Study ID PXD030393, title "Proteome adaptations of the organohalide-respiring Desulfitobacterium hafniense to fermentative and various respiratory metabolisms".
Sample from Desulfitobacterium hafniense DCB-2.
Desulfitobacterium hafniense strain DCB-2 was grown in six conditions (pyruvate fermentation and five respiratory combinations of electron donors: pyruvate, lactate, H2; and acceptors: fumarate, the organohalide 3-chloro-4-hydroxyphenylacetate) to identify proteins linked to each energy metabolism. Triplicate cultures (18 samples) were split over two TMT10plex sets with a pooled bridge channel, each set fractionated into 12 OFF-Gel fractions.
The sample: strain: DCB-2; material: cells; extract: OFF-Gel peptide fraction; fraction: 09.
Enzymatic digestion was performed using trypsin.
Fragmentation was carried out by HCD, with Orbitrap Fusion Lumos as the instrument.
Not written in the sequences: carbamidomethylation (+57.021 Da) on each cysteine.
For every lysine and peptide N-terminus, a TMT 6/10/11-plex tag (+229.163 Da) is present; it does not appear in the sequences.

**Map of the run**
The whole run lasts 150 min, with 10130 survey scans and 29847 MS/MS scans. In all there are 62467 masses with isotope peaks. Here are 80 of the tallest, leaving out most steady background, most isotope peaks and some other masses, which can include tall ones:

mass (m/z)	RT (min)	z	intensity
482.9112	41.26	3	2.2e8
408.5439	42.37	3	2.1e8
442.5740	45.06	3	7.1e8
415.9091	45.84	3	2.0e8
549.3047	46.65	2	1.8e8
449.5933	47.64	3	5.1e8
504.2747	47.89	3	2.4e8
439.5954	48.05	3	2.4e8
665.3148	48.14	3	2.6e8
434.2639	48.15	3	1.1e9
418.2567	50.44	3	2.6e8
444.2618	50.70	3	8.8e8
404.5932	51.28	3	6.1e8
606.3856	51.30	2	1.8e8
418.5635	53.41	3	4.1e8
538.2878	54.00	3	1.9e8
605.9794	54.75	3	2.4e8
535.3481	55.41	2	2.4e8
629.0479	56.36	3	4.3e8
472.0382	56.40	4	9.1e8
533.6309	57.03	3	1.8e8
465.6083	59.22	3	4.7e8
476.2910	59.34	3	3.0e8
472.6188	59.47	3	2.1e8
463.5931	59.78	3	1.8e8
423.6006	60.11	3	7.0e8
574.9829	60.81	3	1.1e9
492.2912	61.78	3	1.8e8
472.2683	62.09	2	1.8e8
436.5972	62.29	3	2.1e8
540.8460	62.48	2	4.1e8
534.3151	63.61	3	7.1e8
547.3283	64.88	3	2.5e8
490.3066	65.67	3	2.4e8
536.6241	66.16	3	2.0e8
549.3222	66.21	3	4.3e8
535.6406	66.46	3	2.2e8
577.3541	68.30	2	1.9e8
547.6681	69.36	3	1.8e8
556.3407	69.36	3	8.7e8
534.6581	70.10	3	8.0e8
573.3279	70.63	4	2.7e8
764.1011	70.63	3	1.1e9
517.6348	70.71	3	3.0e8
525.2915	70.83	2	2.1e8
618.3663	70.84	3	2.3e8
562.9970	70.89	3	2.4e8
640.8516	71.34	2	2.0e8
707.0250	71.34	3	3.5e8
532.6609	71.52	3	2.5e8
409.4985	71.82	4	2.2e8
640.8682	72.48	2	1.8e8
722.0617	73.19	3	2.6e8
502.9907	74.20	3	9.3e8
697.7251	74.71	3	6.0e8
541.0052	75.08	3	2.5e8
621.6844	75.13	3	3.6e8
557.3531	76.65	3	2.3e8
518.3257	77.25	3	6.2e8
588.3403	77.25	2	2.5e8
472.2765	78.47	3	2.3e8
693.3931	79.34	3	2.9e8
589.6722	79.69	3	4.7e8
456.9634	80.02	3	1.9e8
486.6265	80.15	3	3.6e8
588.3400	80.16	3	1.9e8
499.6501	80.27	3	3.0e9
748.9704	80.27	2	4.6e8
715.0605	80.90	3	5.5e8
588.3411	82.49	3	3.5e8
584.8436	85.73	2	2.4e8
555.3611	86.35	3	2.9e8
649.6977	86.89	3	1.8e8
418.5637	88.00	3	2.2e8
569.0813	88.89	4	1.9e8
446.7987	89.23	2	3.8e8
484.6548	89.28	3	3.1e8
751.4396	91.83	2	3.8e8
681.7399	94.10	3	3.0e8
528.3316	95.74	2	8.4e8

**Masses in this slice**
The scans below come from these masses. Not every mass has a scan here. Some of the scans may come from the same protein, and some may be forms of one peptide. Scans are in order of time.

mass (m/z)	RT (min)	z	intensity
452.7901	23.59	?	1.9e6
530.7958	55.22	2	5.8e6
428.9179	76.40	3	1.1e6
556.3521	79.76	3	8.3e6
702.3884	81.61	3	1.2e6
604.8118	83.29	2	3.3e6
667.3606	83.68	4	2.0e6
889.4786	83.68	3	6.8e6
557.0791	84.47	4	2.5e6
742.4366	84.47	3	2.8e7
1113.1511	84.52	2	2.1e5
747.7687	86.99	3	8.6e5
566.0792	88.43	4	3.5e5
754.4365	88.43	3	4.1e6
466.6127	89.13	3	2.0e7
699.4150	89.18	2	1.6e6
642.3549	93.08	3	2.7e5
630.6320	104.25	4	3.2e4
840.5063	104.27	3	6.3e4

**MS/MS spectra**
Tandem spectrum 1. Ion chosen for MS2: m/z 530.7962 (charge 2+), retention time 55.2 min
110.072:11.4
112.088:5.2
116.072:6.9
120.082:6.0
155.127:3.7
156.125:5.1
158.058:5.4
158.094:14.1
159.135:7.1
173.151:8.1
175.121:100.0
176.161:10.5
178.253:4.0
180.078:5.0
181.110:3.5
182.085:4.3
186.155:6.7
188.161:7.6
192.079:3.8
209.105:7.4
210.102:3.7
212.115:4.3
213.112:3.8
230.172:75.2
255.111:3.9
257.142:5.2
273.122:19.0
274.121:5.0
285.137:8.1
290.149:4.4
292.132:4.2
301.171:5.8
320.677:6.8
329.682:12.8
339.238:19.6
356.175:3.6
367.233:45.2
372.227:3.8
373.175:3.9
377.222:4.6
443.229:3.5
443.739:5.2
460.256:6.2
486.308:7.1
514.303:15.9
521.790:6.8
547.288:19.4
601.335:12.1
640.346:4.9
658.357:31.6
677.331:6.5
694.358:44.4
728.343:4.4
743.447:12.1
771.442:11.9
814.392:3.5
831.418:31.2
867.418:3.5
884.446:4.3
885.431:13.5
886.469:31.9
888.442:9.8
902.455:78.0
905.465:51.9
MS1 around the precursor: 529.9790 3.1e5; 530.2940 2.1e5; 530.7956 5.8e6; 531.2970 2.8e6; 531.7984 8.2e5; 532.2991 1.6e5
Assignment: HFSGLDR (near certain, 99%)
From: Probable butyrate:acetyl-CoA coenzyme A-transferase (Dhaf_2858, B8FXG2)
Identified fragments: 110.072: Imm-H, 112.088: Imm-R-NH3, 120.082: Imm-F, 158.094: y1-NH3, 175.121: y1, 230.172: whole tag, 273.122: y2-NH3, 274.121: internal-FSG-H2O, 290.149: y2, 292.132: internal-FSG, 320.677: b4-H2O 2+, 329.682: b4 2+, 339.238: a1, 367.233: b1, 373.175: internal-SGLD, 377.222: b5-H2O 2+, 443.229: y4-NH3, 443.739: b6 2+, 460.256: y4, 486.308: a2, 514.303: b2, 521.790: precursor-H2O 2+, 547.288: y5, 601.335: b3, 640.346: b4-H2O, 658.357: b4, 677.331: y6-NH3, 694.358: y6, 743.447: a5, 771.442: b5, 886.469: b6

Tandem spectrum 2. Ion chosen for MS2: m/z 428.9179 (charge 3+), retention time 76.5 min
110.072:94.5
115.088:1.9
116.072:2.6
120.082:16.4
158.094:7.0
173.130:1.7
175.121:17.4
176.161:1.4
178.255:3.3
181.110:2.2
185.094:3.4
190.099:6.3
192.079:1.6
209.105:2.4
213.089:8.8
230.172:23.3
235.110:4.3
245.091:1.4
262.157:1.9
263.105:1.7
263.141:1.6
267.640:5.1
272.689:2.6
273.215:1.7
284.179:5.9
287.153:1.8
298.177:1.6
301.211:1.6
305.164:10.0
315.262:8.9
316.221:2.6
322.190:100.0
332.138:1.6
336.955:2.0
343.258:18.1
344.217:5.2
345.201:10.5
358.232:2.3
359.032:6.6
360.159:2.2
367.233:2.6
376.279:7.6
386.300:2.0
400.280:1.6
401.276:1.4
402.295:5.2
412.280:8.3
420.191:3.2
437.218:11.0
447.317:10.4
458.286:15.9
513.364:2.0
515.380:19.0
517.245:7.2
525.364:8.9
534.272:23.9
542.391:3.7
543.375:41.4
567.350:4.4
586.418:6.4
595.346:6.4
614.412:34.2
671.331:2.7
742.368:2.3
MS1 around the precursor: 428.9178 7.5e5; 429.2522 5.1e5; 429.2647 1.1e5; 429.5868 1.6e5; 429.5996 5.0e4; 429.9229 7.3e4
Assignment: ISIAHPDFR (likely, 80%); else ISLAHPDFR (long shot, 20%)
From: Probable butyrate:acetyl-CoA coenzyme A-transferase (Dhaf_2858, B8FXG2)
Identified fragments (first sequence): 110.072: Imm-H, 120.082: Imm-F, 158.094: y1-NH3, 175.121: y1, 181.110: internal-AH-CO, 185.094: internal-PD-CO, 209.105: internal-AH, 213.089: internal-PD, 230.172: whole tag, 235.110: internal-DF-CO, 263.105: internal-DF, 267.640: y4 2+, 305.164: y2-NH3, 315.262: a1, 322.190: y2, 343.258: b1, 360.159: internal-PDF, 367.233: b5-H2O 2+, 402.295: a2, 412.280: b2-H2O, 420.191: y3-NH3, 437.218: y3, 515.380: a3, 517.245: y4-NH3, 525.364: b3-H2O, 534.272: y4, 543.375: b3, 586.418: a4, 614.412: b4, 671.331: y5, 742.368: y6

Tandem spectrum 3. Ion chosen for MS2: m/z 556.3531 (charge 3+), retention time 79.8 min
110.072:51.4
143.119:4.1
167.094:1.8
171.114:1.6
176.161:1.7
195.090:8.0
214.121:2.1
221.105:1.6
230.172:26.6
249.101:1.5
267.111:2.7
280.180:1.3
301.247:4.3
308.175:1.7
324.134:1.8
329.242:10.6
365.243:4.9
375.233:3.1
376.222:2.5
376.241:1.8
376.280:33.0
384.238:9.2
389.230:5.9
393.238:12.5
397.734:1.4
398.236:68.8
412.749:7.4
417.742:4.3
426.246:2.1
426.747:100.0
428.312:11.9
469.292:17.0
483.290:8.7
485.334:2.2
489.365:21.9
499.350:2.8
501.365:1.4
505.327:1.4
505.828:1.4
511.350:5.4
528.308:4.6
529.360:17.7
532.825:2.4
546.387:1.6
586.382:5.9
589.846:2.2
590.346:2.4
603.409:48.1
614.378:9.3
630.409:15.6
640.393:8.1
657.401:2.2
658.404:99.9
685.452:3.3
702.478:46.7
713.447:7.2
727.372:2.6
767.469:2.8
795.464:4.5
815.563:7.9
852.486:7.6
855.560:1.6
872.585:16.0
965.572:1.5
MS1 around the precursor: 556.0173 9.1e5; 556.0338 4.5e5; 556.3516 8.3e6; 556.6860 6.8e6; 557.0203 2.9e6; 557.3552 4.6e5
Assignment: VVTEHGIVNLK (near certain, 99%)
From: Probable butyrate:acetyl-CoA coenzyme A-transferase (Dhaf_2858, B8FXG2)
Identified fragments: 110.072: Imm-H, 143.119: internal-GI-CO, 167.094: internal-HG-CO, 171.114: internal-GI, 195.090: internal-HG, 214.121: internal-VN, 230.172: whole tag, 249.101: internal-EH-H2O, 267.111: internal-EH, 301.247: a1, 308.175: internal-HGI, 324.134: internal-EHG, 329.242: b1, 376.280: y1, 389.230: b5-H2O 2+, 398.236: b5 2+, 417.742: b6-H2O 2+, 426.747: b6 2+, 428.312: b2, 483.290: b7 2+, 489.365: y2, 501.365: a3, 505.327: y7 2+, 505.828: y7 2+ iso1, 511.350: b3-H2O, 529.360: b3, 532.825: b8 2+, 586.382: y3-NH3, 589.846: b9 2+, 590.346: b9 2+ iso1, 603.409: y3, 630.409: a4, 640.393: b4-H2O, 658.404: b4, 685.452: y4-NH3, 702.478: y4, 767.469: a5, 795.464: b5, 815.563: y5, 852.486: b6, 855.560: y6-NH3, 872.585: y6, 965.572: b7

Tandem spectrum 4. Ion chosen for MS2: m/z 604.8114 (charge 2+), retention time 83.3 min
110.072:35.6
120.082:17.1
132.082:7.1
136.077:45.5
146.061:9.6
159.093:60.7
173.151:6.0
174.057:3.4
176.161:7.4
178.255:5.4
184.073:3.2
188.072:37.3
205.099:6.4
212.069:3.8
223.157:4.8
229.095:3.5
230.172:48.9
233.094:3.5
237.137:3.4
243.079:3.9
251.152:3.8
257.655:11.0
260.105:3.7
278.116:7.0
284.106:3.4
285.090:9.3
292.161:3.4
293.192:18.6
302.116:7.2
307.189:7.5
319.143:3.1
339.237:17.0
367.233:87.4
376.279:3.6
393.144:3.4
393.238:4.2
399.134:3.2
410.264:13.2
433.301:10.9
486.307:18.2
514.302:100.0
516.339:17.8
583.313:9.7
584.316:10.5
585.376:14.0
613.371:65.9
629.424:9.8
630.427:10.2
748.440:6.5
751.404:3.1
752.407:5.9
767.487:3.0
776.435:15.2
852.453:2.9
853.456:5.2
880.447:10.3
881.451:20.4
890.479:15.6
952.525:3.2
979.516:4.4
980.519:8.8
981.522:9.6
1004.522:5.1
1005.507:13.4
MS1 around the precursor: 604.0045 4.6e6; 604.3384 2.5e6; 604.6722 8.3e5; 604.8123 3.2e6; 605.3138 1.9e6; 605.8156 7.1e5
Assignment: HFVYNNW (near certain, 98%)
From: Probable butyrate:acetyl-CoA coenzyme A-transferase (Dhaf_2858, B8FXG2)
Identified fragments: 110.072: Imm-H, 120.082: Imm-F, 136.077: Imm-Y, 159.093: Imm-W, 205.099: y1, 229.095: internal-NN, 230.172: whole tag, 278.116: internal-YN, 302.116: y2-NH3, 319.143: y2, 339.237: a1, 367.233: b1, 486.307: a2, 514.302: b2, 585.376: a3, 613.371: b3, 748.440: a4, 776.435: b4, 890.479: b5, 1004.522: b6

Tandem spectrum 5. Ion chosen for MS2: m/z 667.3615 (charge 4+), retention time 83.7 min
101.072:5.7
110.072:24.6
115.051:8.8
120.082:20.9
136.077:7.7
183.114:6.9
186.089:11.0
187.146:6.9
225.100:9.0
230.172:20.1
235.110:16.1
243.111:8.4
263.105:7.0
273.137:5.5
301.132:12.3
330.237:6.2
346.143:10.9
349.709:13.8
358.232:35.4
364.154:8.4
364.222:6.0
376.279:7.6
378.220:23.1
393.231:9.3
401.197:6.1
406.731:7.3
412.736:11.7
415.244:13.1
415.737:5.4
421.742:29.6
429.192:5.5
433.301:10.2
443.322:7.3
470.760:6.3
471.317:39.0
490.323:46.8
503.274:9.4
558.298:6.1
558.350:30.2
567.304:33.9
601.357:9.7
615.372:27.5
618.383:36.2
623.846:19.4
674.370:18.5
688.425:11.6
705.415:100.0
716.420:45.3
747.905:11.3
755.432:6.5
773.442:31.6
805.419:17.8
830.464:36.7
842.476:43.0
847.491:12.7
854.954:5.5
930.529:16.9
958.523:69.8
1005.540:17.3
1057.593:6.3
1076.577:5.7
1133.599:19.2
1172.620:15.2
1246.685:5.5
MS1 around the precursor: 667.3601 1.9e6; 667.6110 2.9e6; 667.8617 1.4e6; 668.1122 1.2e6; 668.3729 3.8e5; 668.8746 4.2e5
Assignment: QISGTGGQVDFTLGAYHSQGGK (near certain, 99%)
From: Probable butyrate:acetyl-CoA coenzyme A-transferase (Dhaf_2858, B8FXG2)
Identified fragments: 101.072: Imm-Q, 110.072: Imm-H, 115.051: internal-GG, 120.082: Imm-F, 136.077: Imm-Y, 186.089: internal-GQ, 225.100: internal-HS, 230.172: whole tag, 235.110: internal-AY, 243.111: internal-GGQ, 263.105: internal-DF, 273.137: internal-YH-CO, 301.132: internal-YH, 330.237: a1, 346.143: internal-DFT-H2O, 358.232: b1, 364.154: internal-DFT, 376.279: y1, 412.736: y6-H2O 2+, 421.742: y6 2+, 429.192: internal-GAYH, 433.301: y2, 443.322: a2, 471.317: b2, 490.323: y3, 503.274: y7 2+, 558.298: y9-H2O 2+, 558.350: b3, 567.304: y9 2+, 601.357: y4-NH3, 615.372: b4, 618.383: y4, 623.846: y10 2+, 674.370: y11 2+, 688.425: a5, 705.415: y5, 716.420: b5, 747.905: y12 2+, 755.432: b6-H2O, 773.442: b6, 805.419: y13 2+, 830.464: b7, 842.476: y6, 854.954: y14 2+, 930.529: a8, 958.523: b8, 1005.540: y7, 1057.593: b9, 1076.577: y8, 1133.599: y9, 1172.620: b10, 1246.685: y10

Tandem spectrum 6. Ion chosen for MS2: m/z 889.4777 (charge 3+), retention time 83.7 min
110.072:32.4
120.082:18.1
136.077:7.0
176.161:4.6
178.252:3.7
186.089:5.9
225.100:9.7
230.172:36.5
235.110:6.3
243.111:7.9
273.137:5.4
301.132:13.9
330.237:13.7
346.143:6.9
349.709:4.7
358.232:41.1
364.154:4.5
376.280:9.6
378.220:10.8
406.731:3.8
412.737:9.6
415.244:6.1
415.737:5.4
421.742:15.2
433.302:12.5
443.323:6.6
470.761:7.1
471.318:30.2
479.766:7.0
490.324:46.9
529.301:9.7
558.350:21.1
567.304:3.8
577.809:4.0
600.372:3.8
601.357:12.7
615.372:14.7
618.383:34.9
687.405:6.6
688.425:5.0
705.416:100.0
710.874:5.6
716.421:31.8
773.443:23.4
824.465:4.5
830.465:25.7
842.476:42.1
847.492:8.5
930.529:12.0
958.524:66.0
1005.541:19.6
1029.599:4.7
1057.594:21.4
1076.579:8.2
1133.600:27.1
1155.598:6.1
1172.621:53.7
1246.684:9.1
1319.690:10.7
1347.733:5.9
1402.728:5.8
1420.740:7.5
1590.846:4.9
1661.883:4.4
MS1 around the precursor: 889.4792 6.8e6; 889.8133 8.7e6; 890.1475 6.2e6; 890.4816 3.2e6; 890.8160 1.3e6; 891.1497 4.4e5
The same neutral mass as scan 5, at another charge and at about the same time. The peaks in common include that scan's y5, y6, y6 2+, y7, y8, y9, y9 2+ and y10.
Assignment: QISGTGGQVDFTLGAYHSQGGK (near certain, 99%)
From: Probable butyrate:acetyl-CoA coenzyme A-transferase (Dhaf_2858, B8FXG2)
Identified fragments: 110.072: Imm-H, 120.082: Imm-F, 136.077: Imm-Y, 186.089: internal-GQ, 225.100: internal-HS, 230.172: whole tag, 235.110: internal-AY, 243.111: internal-GGQ, 273.137: internal-YH-CO, 301.132: internal-YH, 330.237: a1, 346.143: internal-DFT-H2O, 358.232: b1, 364.154: internal-DFT, 376.280: y1, 412.737: y6-H2O 2+, 421.742: y6 2+, 433.302: y2, 443.323: a2, 471.318: b2, 490.324: y3, 558.350: b3, 567.304: y9 2+, 600.372: y4-H2O, 601.357: y4-NH3, 615.372: b4, 618.383: y4, 687.405: y5-H2O, 688.425: a5, 705.416: y5, 716.421: b5, 773.443: b6, 824.465: y6-H2O, 830.465: b7, 842.476: y6, 930.529: a8, 958.524: b8, 1005.541: y7, 1029.599: a9, 1057.594: b9, 1076.579: y8, 1133.600: y9, 1155.598: b10-NH3, 1172.621: b10, 1246.684: y10, 1319.690: b11, 1347.733: y11, 1402.728: b12-H2O, 1420.740: b12, 1590.846: b14, 1661.883: b15

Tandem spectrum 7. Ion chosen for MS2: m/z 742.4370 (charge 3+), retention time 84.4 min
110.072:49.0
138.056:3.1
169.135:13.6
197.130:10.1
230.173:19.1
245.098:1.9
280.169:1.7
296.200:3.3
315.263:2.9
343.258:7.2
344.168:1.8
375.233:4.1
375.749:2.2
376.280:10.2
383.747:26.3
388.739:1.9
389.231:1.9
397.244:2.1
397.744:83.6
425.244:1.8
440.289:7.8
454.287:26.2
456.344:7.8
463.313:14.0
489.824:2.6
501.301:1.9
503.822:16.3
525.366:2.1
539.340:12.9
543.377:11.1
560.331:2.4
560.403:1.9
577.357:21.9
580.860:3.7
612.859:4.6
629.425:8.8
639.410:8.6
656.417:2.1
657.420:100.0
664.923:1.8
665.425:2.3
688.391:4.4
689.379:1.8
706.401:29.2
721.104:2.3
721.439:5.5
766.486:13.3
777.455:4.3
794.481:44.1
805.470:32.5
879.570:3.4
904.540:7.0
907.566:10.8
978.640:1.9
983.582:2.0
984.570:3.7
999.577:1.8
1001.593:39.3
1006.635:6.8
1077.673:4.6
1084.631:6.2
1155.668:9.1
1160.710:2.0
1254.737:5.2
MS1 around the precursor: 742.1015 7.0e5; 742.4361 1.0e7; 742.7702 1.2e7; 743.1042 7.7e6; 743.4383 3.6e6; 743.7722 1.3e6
Assignment: LLSNHIVAM(ox)PVVENSK (near certain, 99%)
From: Putative signal transduction protein with CBS domains (Dhaf_2578, B8FV96)
Identified fragments: 110.072: Imm-H, 169.135: internal-PV-CO, 197.130: internal-PV, 230.173: whole tag, 245.098: internal-M(ox)P, 296.200: internal-PVV, 315.263: a1, 343.258: b1, 344.168: internal-M(ox)PV, 376.280: y1, 388.739: b5-H2O 2+, 389.231: b5-NH3 2+, 397.744: b5 2+, 425.244: internal-PVVE, 454.287: b6 2+, 456.344: b2, 463.313: y2, 501.301: y7 2+, 503.822: b7 2+, 525.366: b3-H2O, 539.340: b8 2+, 543.377: b3, 560.331: y3-NH3, 577.357: y3, 612.859: b9 2+, 629.425: a4, 639.410: b4-H2O, 657.420: b4, 688.391: y4-H2O, 689.379: y4-NH3, 706.401: y4, 721.104: precursor-CH4SO 3+, 721.439: precursor-CH4SO 3+ iso1, 766.486: a5, 777.455: b5-NH3, 794.481: b5, 805.470: y5, 879.570: a6, 904.540: y6, 907.566: b6, 978.640: a7, 983.582: y7-H2O, 984.570: y7-NH3, 1001.593: y7, 1006.635: b7, 1077.673: b8, 1084.631: y8-CH4SO, 1155.668: y9-CH4SO, 1160.710: b9-CH4SO, 1254.737: y10-CH4SO

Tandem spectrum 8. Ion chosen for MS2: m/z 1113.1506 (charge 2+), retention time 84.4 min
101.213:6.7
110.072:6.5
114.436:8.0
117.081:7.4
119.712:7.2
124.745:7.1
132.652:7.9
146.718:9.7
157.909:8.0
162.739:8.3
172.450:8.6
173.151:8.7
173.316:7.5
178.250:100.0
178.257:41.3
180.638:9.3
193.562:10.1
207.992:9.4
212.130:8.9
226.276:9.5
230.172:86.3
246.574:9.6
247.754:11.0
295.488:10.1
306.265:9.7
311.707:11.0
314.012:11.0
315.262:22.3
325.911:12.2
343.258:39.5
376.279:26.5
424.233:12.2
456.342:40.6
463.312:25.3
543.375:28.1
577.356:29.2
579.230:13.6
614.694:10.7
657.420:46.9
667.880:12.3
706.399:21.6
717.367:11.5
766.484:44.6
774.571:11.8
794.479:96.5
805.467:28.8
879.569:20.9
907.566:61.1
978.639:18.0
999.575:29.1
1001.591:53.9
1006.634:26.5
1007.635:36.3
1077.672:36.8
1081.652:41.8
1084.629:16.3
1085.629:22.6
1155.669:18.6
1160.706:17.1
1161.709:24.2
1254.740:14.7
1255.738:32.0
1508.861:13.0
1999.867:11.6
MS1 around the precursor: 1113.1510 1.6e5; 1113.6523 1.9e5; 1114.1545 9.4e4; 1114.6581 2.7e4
Same neutral mass as scan 7, at another charge and at about the same time. The peaks in common include that scan's b7, b8, y1, y2, y3, y4, y5 and y7.
Assignment: LLSNHIVAM(ox)PVVENSK (near certain, 99%)
From: Putative signal transduction protein with CBS domains (Dhaf_2578, B8FV96)
Identified fragments: 110.072: Imm-H, 230.172: whole tag, 315.262: a1, 343.258: b1, 376.279: y1, 456.342: b2, 463.312: y2, 543.375: b3, 577.356: y3, 657.420: b4, 706.399: y4, 766.484: a5, 794.479: b5, 805.467: y5, 879.569: a6, 907.566: b6, 978.639: a7, 1001.591: y7, 1006.634: b7, 1077.672: b8, 1084.629: y8-CH4SO, 1155.669: y9-CH4SO, 1160.706: b9-CH4SO, 1161.709: b9-CH4SO iso1, 1254.740: y10-CH4SO

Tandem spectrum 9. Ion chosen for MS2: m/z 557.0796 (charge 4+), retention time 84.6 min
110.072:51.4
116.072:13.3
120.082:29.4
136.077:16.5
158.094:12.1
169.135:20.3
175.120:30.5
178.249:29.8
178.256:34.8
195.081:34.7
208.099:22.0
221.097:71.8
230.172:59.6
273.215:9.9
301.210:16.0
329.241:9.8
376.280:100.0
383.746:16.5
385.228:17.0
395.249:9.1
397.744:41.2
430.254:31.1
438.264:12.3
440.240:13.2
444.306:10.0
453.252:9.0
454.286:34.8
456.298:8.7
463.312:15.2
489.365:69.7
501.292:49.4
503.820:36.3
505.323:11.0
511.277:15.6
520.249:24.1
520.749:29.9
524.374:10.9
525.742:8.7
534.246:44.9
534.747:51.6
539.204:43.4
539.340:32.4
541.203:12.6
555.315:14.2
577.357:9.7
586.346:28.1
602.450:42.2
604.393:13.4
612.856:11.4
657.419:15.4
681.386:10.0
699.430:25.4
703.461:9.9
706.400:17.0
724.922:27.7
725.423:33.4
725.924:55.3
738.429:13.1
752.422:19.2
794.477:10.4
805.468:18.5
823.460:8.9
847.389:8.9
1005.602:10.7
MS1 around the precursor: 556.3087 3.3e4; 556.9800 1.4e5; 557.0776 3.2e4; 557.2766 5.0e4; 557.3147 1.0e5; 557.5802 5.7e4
Same neutral mass as scan 7, at another charge and at about the same time. Shared peaks include scan 7's b7 2+, b8 2+, b9 2+, y1, y2, y3, y4 and y5.
Assignment: LLSNHIVAM(ox)PVVENSK (near certain, 99%)
From: Putative signal transduction protein with CBS domains (Dhaf_2578, B8FV96)
Identified fragments: 110.072: Imm-H, 230.172: whole tag, 376.280: y1, 397.744: b5 2+, 454.286: b6 2+, 463.312: y2, 503.820: b7 2+, 539.340: b8 2+, 577.357: y3, 612.856: b9 2+, 657.419: b4, 706.400: y4, 794.477: b5, 805.468: y5

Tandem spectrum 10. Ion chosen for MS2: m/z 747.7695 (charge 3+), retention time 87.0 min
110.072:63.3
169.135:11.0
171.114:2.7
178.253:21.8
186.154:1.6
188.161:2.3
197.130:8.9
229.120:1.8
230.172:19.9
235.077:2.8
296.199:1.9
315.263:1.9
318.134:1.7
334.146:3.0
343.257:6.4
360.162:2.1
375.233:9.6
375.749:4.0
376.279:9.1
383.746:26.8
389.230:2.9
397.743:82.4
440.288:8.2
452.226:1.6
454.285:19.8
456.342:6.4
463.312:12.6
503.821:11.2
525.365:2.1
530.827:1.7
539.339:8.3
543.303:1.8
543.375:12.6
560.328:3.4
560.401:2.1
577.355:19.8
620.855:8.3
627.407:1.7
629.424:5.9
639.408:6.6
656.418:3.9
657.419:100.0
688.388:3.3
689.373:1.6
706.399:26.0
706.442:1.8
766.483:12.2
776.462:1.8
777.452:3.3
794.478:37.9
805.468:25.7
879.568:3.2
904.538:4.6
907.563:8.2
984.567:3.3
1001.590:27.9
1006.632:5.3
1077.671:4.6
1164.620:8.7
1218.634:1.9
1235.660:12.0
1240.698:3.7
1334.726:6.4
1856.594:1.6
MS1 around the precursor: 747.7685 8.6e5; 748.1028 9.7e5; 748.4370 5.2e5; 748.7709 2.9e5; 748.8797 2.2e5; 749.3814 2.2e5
Relative to scan 9, the neutral mass is about 16.00 Da heavier. Shared peaks include scan 9's b6 2+, b7 2+, b8 2+, y1, y2, y3, y4 and y5. Shifted by that mass, divided by the ion's charge: that scan's b9 2+ to 620.855.
Assignment: LLSNHIVAM(diox)PVVENSK (very likely, 90%)
From: Putative signal transduction protein with CBS domains (Dhaf_2578, B8FV96)
Identified fragments: 110.072: Imm-H, 169.135: internal-PV-CO, 171.114: internal-VA, 197.130: internal-PV, 229.120: internal-VE, 230.172: whole tag, 235.077: internal-AM(diox), 296.199: internal-PVV, 315.263: a1, 334.146: internal-VAM(diox), 343.257: b1, 360.162: internal-M(diox)PV, 376.279: y1, 389.230: b5-NH3 2+, 397.743: b5 2+, 452.226: internal-LSNH, 454.285: b6 2+, 456.342: b2, 463.312: y2, 503.821: b7 2+, 525.365: b3-H2O, 530.827: b8-NH3 2+, 539.339: b8 2+, 543.375: b3, 560.328: y3-NH3, 577.355: y3, 620.855: b9 2+, 629.424: a4, 639.408: b4-H2O, 657.419: b4, 688.388: y4-H2O, 689.373: y4-NH3, 706.399: y4, 766.483: a5, 776.462: b5-H2O, 777.452: b5-NH3, 794.478: b5, 805.468: y5, 879.568: a6, 904.538: y6, 907.563: b6, 984.567: y7-NH3, 1001.590: y7, 1006.632: b7, 1077.671: b8, 1164.620: y8, 1218.634: y9-NH3, 1235.660: y9, 1240.698: b9, 1334.726: y10

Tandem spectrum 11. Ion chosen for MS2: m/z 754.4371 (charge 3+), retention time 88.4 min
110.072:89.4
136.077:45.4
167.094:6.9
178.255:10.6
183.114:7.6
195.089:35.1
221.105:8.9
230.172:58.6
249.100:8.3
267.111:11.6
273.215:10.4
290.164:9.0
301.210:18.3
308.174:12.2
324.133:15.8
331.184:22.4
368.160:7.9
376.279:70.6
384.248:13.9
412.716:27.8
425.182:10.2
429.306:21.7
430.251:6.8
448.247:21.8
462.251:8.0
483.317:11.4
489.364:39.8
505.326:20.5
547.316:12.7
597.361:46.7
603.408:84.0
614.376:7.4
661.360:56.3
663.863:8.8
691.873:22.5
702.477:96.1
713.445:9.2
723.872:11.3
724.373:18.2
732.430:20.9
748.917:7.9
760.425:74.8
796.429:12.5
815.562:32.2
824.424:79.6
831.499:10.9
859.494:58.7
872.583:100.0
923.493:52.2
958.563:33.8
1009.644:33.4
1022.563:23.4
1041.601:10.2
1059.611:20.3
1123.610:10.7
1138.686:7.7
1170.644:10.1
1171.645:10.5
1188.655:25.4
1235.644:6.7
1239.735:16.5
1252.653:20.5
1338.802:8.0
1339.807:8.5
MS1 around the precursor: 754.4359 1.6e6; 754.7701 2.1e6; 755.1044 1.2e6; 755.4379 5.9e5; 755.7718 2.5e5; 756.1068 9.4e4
Compared with scan 3, this peptide measures about 594.25 Da heavier. Recurring here: scan 3's y1, y2, y3, y4, y5, y6 and y7 2+. Shifted by that mass, divided by the ion's charge: scan 3's b1 to 923.493 (b6 here), b2 to 1022.563 (b7 here), b3 to 1123.610 (b8 here), b4 to 1252.653 (b9 here), b6 2+ to 723.872 (b11 2+ here).
Assignment: AM(ox)VNYVVTEHGIVNLK (near certain, 99%)
From: Probable butyrate:acetyl-CoA coenzyme A-transferase (Dhaf_2858, B8FXG2)
Identified fragments: 110.072: Imm-H, 136.077: Imm-Y, 167.094: internal-HG-CO, 195.089: internal-HG, 230.172: whole tag, 249.100: internal-EH-H2O, 267.111: internal-EH, 273.215: a1, 301.210: b1, 308.174: internal-HGI, 324.133: internal-EHG, 368.160: internal-TEH, 376.279: y1, 384.248: b2-CH4SO, 425.182: internal-TEHG, 448.247: b2, 483.317: b3-CH4SO, 489.364: y2, 505.326: y7 2+, 547.316: b3, 597.361: b4-CH4SO, 603.408: y3, 661.360: b4, 702.477: y4, 723.872: b11 2+, 724.373: b11 2+ iso1, 760.425: b5-CH4SO, 796.429: a5, 815.562: y5, 824.424: b5, 859.494: b6-CH4SO, 872.583: y6, 923.493: b6, 958.563: b7-CH4SO, 1009.644: y7, 1022.563: b7, 1059.611: b8-CH4SO, 1123.610: b8, 1138.686: y8, 1188.655: b9-CH4SO, 1239.735: y9, 1252.653: b9, 1338.802: y10, 1339.807: y10 iso1

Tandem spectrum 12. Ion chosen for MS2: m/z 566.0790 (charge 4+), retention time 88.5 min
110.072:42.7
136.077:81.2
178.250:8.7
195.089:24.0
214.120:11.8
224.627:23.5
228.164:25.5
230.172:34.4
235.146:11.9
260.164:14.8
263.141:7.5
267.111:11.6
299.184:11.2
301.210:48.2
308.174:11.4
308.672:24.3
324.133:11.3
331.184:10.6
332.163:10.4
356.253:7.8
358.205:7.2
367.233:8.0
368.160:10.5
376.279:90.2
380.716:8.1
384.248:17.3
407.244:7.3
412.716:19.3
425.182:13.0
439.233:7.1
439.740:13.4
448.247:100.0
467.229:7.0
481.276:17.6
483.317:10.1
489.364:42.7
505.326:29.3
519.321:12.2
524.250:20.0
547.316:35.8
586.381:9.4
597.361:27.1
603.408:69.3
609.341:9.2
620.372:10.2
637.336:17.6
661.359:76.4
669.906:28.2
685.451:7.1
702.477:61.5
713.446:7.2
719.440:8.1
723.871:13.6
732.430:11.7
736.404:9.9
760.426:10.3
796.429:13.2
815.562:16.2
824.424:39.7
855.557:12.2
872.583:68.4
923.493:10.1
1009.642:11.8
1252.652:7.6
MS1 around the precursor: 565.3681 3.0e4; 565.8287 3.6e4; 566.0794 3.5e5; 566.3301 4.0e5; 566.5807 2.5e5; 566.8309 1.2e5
The same neutral mass as scan 11, at another charge and at about the same time. Shared peaks include that scan's y1, y2, y3, y4, y5, y6, y7 and y7 2+.
Assignment: AM(ox)VNYVVTEHGIVNLK (near certain, 99%)
From: Probable butyrate:acetyl-CoA coenzyme A-transferase (Dhaf_2858, B8FXG2)
Identified fragments: 110.072: Imm-H, 136.077: Imm-Y, 195.089: internal-HG, 214.120: internal-VN, 230.172: whole tag, 235.146: internal-YV-CO, 263.141: internal-YV, 267.111: internal-EH, 301.210: b1, 308.174: internal-HGI, 324.133: internal-EHG, 368.160: internal-TEH, 376.279: y1, 384.248: b2-CH4SO, 407.244: internal-HGIV, 425.182: internal-TEHG, 448.247: b2, 467.229: internal-VTEH, 483.317: b3-CH4SO, 489.364: y2, 505.326: y7 2+, 519.321: a3, 547.316: b3, 586.381: y3-NH3, 597.361: b4-CH4SO, 603.408: y3, 620.372: y9 2+, 661.359: b4, 669.906: y10 2+, 685.451: y4-NH3, 702.477: y4, 719.440: y11 2+, 723.871: b11 2+, 760.426: b5-CH4SO, 796.429: a5, 815.562: y5, 824.424: b5, 855.557: y6-NH3, 872.583: y6, 923.493: b6, 1009.642: y7, 1252.652: b9

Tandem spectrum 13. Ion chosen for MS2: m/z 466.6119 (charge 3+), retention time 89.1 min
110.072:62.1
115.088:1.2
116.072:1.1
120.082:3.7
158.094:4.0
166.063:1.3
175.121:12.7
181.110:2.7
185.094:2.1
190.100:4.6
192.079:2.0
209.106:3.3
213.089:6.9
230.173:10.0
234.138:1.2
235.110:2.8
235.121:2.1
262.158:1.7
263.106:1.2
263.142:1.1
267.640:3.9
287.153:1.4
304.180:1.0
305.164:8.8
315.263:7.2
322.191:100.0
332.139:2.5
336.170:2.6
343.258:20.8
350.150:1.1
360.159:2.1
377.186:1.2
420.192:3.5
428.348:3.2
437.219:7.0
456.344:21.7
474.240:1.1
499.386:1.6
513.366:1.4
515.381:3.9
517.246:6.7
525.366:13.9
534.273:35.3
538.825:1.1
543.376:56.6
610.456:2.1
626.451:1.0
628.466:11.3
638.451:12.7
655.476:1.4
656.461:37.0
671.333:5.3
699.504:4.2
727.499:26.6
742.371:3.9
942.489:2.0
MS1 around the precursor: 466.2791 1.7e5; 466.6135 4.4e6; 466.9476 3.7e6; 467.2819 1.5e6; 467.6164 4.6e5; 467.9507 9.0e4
Assignment: LISIAHPDFR (toss-up, 60%); else LISLAHPDFR (toss-up, 40%)
From: Probable butyrate:acetyl-CoA coenzyme A-transferase (Dhaf_2858, B8FXG2)
Identified fragments (first sequence): 110.072: Imm-H, 120.082: Imm-F, 158.094: y1-NH3, 175.121: y1, 181.110: internal-AH-CO, 185.094: internal-PD-CO, 209.106: internal-AH, 213.089: internal-PD, 230.173: whole tag, 235.110: internal-DF-CO, 235.121: internal-HP, 263.106: internal-DF, 267.640: y4 2+, 304.180: y2-H2O, 305.164: y2-NH3, 315.263: a1, 322.191: y2, 336.170: y5 2+, 343.258: b1, 350.150: internal-HPD, 360.159: internal-PDF, 420.192: y3-NH3, 428.348: a2, 437.219: y3, 456.344: b2, 515.381: a3, 517.246: y4-NH3, 525.366: b3-H2O, 534.273: y4, 538.825: b8 2+, 543.376: b3, 628.466: a4, 638.451: b4-H2O, 656.461: b4, 671.333: y5, 699.504: a5, 727.499: b5, 742.371: y6, 942.489: y8

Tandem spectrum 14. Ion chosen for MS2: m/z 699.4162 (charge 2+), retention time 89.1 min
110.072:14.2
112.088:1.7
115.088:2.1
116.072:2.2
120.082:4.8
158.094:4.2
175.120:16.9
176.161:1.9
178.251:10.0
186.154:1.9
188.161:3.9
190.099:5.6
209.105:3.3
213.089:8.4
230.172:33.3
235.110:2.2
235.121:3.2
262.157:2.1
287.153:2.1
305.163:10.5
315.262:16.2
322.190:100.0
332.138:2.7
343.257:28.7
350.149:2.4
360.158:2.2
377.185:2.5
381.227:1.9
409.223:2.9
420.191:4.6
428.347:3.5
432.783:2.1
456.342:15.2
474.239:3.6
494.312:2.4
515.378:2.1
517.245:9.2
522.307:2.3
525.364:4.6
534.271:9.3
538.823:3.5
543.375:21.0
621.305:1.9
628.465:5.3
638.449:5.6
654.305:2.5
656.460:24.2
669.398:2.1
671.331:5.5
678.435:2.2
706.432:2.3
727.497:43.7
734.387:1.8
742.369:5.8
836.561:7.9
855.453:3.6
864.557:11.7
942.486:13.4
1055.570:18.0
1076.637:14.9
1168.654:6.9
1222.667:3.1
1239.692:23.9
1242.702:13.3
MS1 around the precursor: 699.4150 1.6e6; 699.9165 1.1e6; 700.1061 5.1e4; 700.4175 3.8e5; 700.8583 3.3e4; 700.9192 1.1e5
Assignment: LISIAHPDFR (toss-up, 60%); else LISLAHPDFR (toss-up, 40%)
From: Probable butyrate:acetyl-CoA coenzyme A-transferase (Dhaf_2858, B8FXG2)
Identified fragments (first sequence): 110.072: Imm-H, 112.088: Imm-R-NH3, 120.082: Imm-F, 158.094: y1-NH3, 175.120: y1, 209.105: internal-AH, 213.089: internal-PD, 230.172: whole tag, 235.121: internal-HP, 305.163: y2-NH3, 315.262: a1, 322.190: y2, 343.257: b1, 350.149: internal-HPD, 360.158: internal-PDF, 409.223: internal-SIAH, 420.191: y3-NH3, 428.347: a2, 432.783: b6 2+, 456.342: b2, 515.378: a3, 517.245: y4-NH3, 525.364: b3-H2O, 534.271: y4, 538.823: b8 2+, 543.375: b3, 628.465: a4, 638.449: b4-H2O, 654.305: y5-NH3, 656.460: b4, 671.331: y5, 727.497: b5, 742.369: y6, 836.561: a6, 855.453: y7, 864.557: b6, 942.486: y8, 1055.570: y9, 1076.637: b8

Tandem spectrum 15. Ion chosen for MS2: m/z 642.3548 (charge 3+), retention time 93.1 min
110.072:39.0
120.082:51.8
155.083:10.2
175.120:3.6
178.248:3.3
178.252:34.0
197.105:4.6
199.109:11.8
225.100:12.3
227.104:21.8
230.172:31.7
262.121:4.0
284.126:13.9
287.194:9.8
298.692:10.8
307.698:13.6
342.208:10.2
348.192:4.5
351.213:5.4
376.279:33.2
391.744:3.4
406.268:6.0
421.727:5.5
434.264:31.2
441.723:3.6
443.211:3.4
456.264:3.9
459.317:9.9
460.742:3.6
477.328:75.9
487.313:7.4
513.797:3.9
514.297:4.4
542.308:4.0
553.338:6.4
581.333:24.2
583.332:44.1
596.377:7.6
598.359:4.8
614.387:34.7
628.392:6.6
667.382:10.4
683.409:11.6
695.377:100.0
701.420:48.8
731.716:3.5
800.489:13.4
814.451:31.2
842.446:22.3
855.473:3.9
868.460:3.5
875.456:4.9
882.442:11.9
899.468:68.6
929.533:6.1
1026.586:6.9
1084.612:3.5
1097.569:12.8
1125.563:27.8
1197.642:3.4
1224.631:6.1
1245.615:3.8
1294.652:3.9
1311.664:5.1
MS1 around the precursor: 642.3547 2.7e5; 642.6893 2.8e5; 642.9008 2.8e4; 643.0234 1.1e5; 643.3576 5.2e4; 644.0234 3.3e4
Assignment: GFFNFGPQ(deam)VSHTK (near certain, 99%)
From: Probable butyrate:acetyl-CoA coenzyme A-transferase (Dhaf_2858, B8FXG2)
Identified fragments: 110.072: Imm-H, 120.082: Imm-F, 155.083: internal-GP, 197.105: internal-SH-CO, 199.109: internal-PQ(deam)-CO, 225.100: internal-SH, 227.104: internal-PQ(deam), 230.172: whole tag, 262.121: internal-FN, 284.126: internal-GPQ(deam), 287.194: b1, 298.692: y3-H2O 2+, 307.698: y3 2+, 342.208: y4-H2O 2+, 351.213: y4 2+, 376.279: y1, 391.744: y5-H2O 2+, 406.268: a2, 434.264: b2, 456.264: y6-H2O 2+, 459.317: y2-H2O, 477.328: y2, 513.797: y7 2+, 514.297: y7 2+ iso1, 542.308: y8 2+, 553.338: a3, 581.333: b3, 596.377: y3-H2O, 614.387: y3, 667.382: a4, 683.409: y4-H2O, 695.377: b4, 701.420: y4, 800.489: y5, 814.451: a5, 842.446: b5, 882.442: b6-NH3, 899.468: b6, 929.533: y6, 1026.586: y7, 1097.569: a8, 1125.563: b8, 1224.631: b9, 1294.652: b10-NH3, 1311.664: b10

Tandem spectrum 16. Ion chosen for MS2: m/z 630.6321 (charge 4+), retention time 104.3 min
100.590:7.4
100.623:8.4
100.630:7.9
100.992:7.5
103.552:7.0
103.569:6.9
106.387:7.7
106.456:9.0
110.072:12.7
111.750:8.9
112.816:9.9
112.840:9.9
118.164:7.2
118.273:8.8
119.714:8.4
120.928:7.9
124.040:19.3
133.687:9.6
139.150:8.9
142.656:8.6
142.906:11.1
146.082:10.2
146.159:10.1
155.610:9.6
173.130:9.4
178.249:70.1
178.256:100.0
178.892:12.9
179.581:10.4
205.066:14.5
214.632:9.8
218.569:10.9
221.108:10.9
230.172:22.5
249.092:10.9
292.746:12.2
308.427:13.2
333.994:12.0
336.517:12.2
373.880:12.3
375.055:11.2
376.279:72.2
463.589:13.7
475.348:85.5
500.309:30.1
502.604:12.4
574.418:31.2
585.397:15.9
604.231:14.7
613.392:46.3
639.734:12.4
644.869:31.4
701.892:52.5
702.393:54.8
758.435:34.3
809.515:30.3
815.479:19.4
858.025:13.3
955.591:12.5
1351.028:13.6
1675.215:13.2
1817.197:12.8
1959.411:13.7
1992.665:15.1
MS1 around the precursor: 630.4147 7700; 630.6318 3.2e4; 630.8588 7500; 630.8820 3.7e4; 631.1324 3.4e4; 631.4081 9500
Assignment: VNGLPVVNEHNLLIGM(ox)VVK (near certain, 99%)
From: Putative signal transduction protein with CBS domains (Dhaf_2578, B8FV96)
Identified fragments: 110.072: Imm-H, 230.172: whole tag, 376.279: y1, 475.348: y2, 500.309: b3, 574.418: y3, 585.397: a4, 613.392: b4, 644.869: b10 2+, 701.892: b11 2+, 702.393: b11 2+ iso1, 758.435: b12 2+, 809.515: b6

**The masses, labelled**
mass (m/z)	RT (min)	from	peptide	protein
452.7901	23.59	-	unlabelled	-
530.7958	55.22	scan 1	HFSGLDR	Probable butyrate:acetyl-CoA coenzyme A-transferase (B8FXG2)
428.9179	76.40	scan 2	ISIAHPDFR (I or L uncertain)	Probable butyrate:acetyl-CoA coenzyme A-transferase (B8FXG2)
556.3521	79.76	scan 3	VVTEHGIVNLK	Probable butyrate:acetyl-CoA coenzyme A-transferase (B8FXG2)
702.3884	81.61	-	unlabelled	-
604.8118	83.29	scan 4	HFVYNNW	Probable butyrate:acetyl-CoA coenzyme A-transferase (B8FXG2)
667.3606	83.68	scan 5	QISGTGGQVDFTLGAYHSQGGK	Probable butyrate:acetyl-CoA coenzyme A-transferase (B8FXG2)
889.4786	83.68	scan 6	QISGTGGQVDFTLGAYHSQGGK	Probable butyrate:acetyl-CoA coenzyme A-transferase (B8FXG2)
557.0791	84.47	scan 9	LLSNHIVAM(ox)PVVENSK	Putative signal transduction protein with CBS domains (B8FV96)
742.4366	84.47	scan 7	LLSNHIVAM(ox)PVVENSK	Putative signal transduction protein with CBS domains (B8FV96)
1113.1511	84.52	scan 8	LLSNHIVAM(ox)PVVENSK	Putative signal transduction protein with CBS domains (B8FV96)
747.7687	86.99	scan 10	LLSNHIVAM(diox)PVVENSK	Putative signal transduction protein with CBS domains (B8FV96)
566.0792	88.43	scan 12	AM(ox)VNYVVTEHGIVNLK	Probable butyrate:acetyl-CoA coenzyme A-transferase (B8FXG2)
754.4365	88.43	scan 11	AM(ox)VNYVVTEHGIVNLK	Probable butyrate:acetyl-CoA coenzyme A-transferase (B8FXG2)
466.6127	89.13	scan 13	LISIAHPDFR (I or L uncertain)	Probable butyrate:acetyl-CoA coenzyme A-transferase (B8FXG2)
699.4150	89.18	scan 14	LISIAHPDFR (I or L uncertain)	Probable butyrate:acetyl-CoA coenzyme A-transferase (B8FXG2)
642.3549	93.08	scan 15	GFFNFGPQ(deam)VSHTK	Probable butyrate:acetyl-CoA coenzyme A-transferase (B8FXG2)
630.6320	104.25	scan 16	VNGLPVVNEHNLLIGM(ox)VVK	Putative signal transduction protein with CBS domains (B8FV96)
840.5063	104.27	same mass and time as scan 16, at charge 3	VNGLPVVNEHNLLIGM(ox)VVK	Putative signal transduction protein with CBS domains (B8FV96)

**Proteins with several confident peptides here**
- Scans 1, 2, 3, 4, 5, 6, 11, 12, 13, 14 and 15: 8 peptides of Probable butyrate:acetyl-CoA coenzyme A-transferase (Dhaf_2858, B8FXG2). These scans cover residues 76-89, 131-143, 335-356, 391-406 and 417-426 of its 446 residues.
- Scans 7, 8, 9, 10 and 16: 2 peptides of Putative signal transduction protein with CBS domains (Dhaf_2578, B8FV96). These scans cover residues 32-50 and 92-107 of its 124 residues.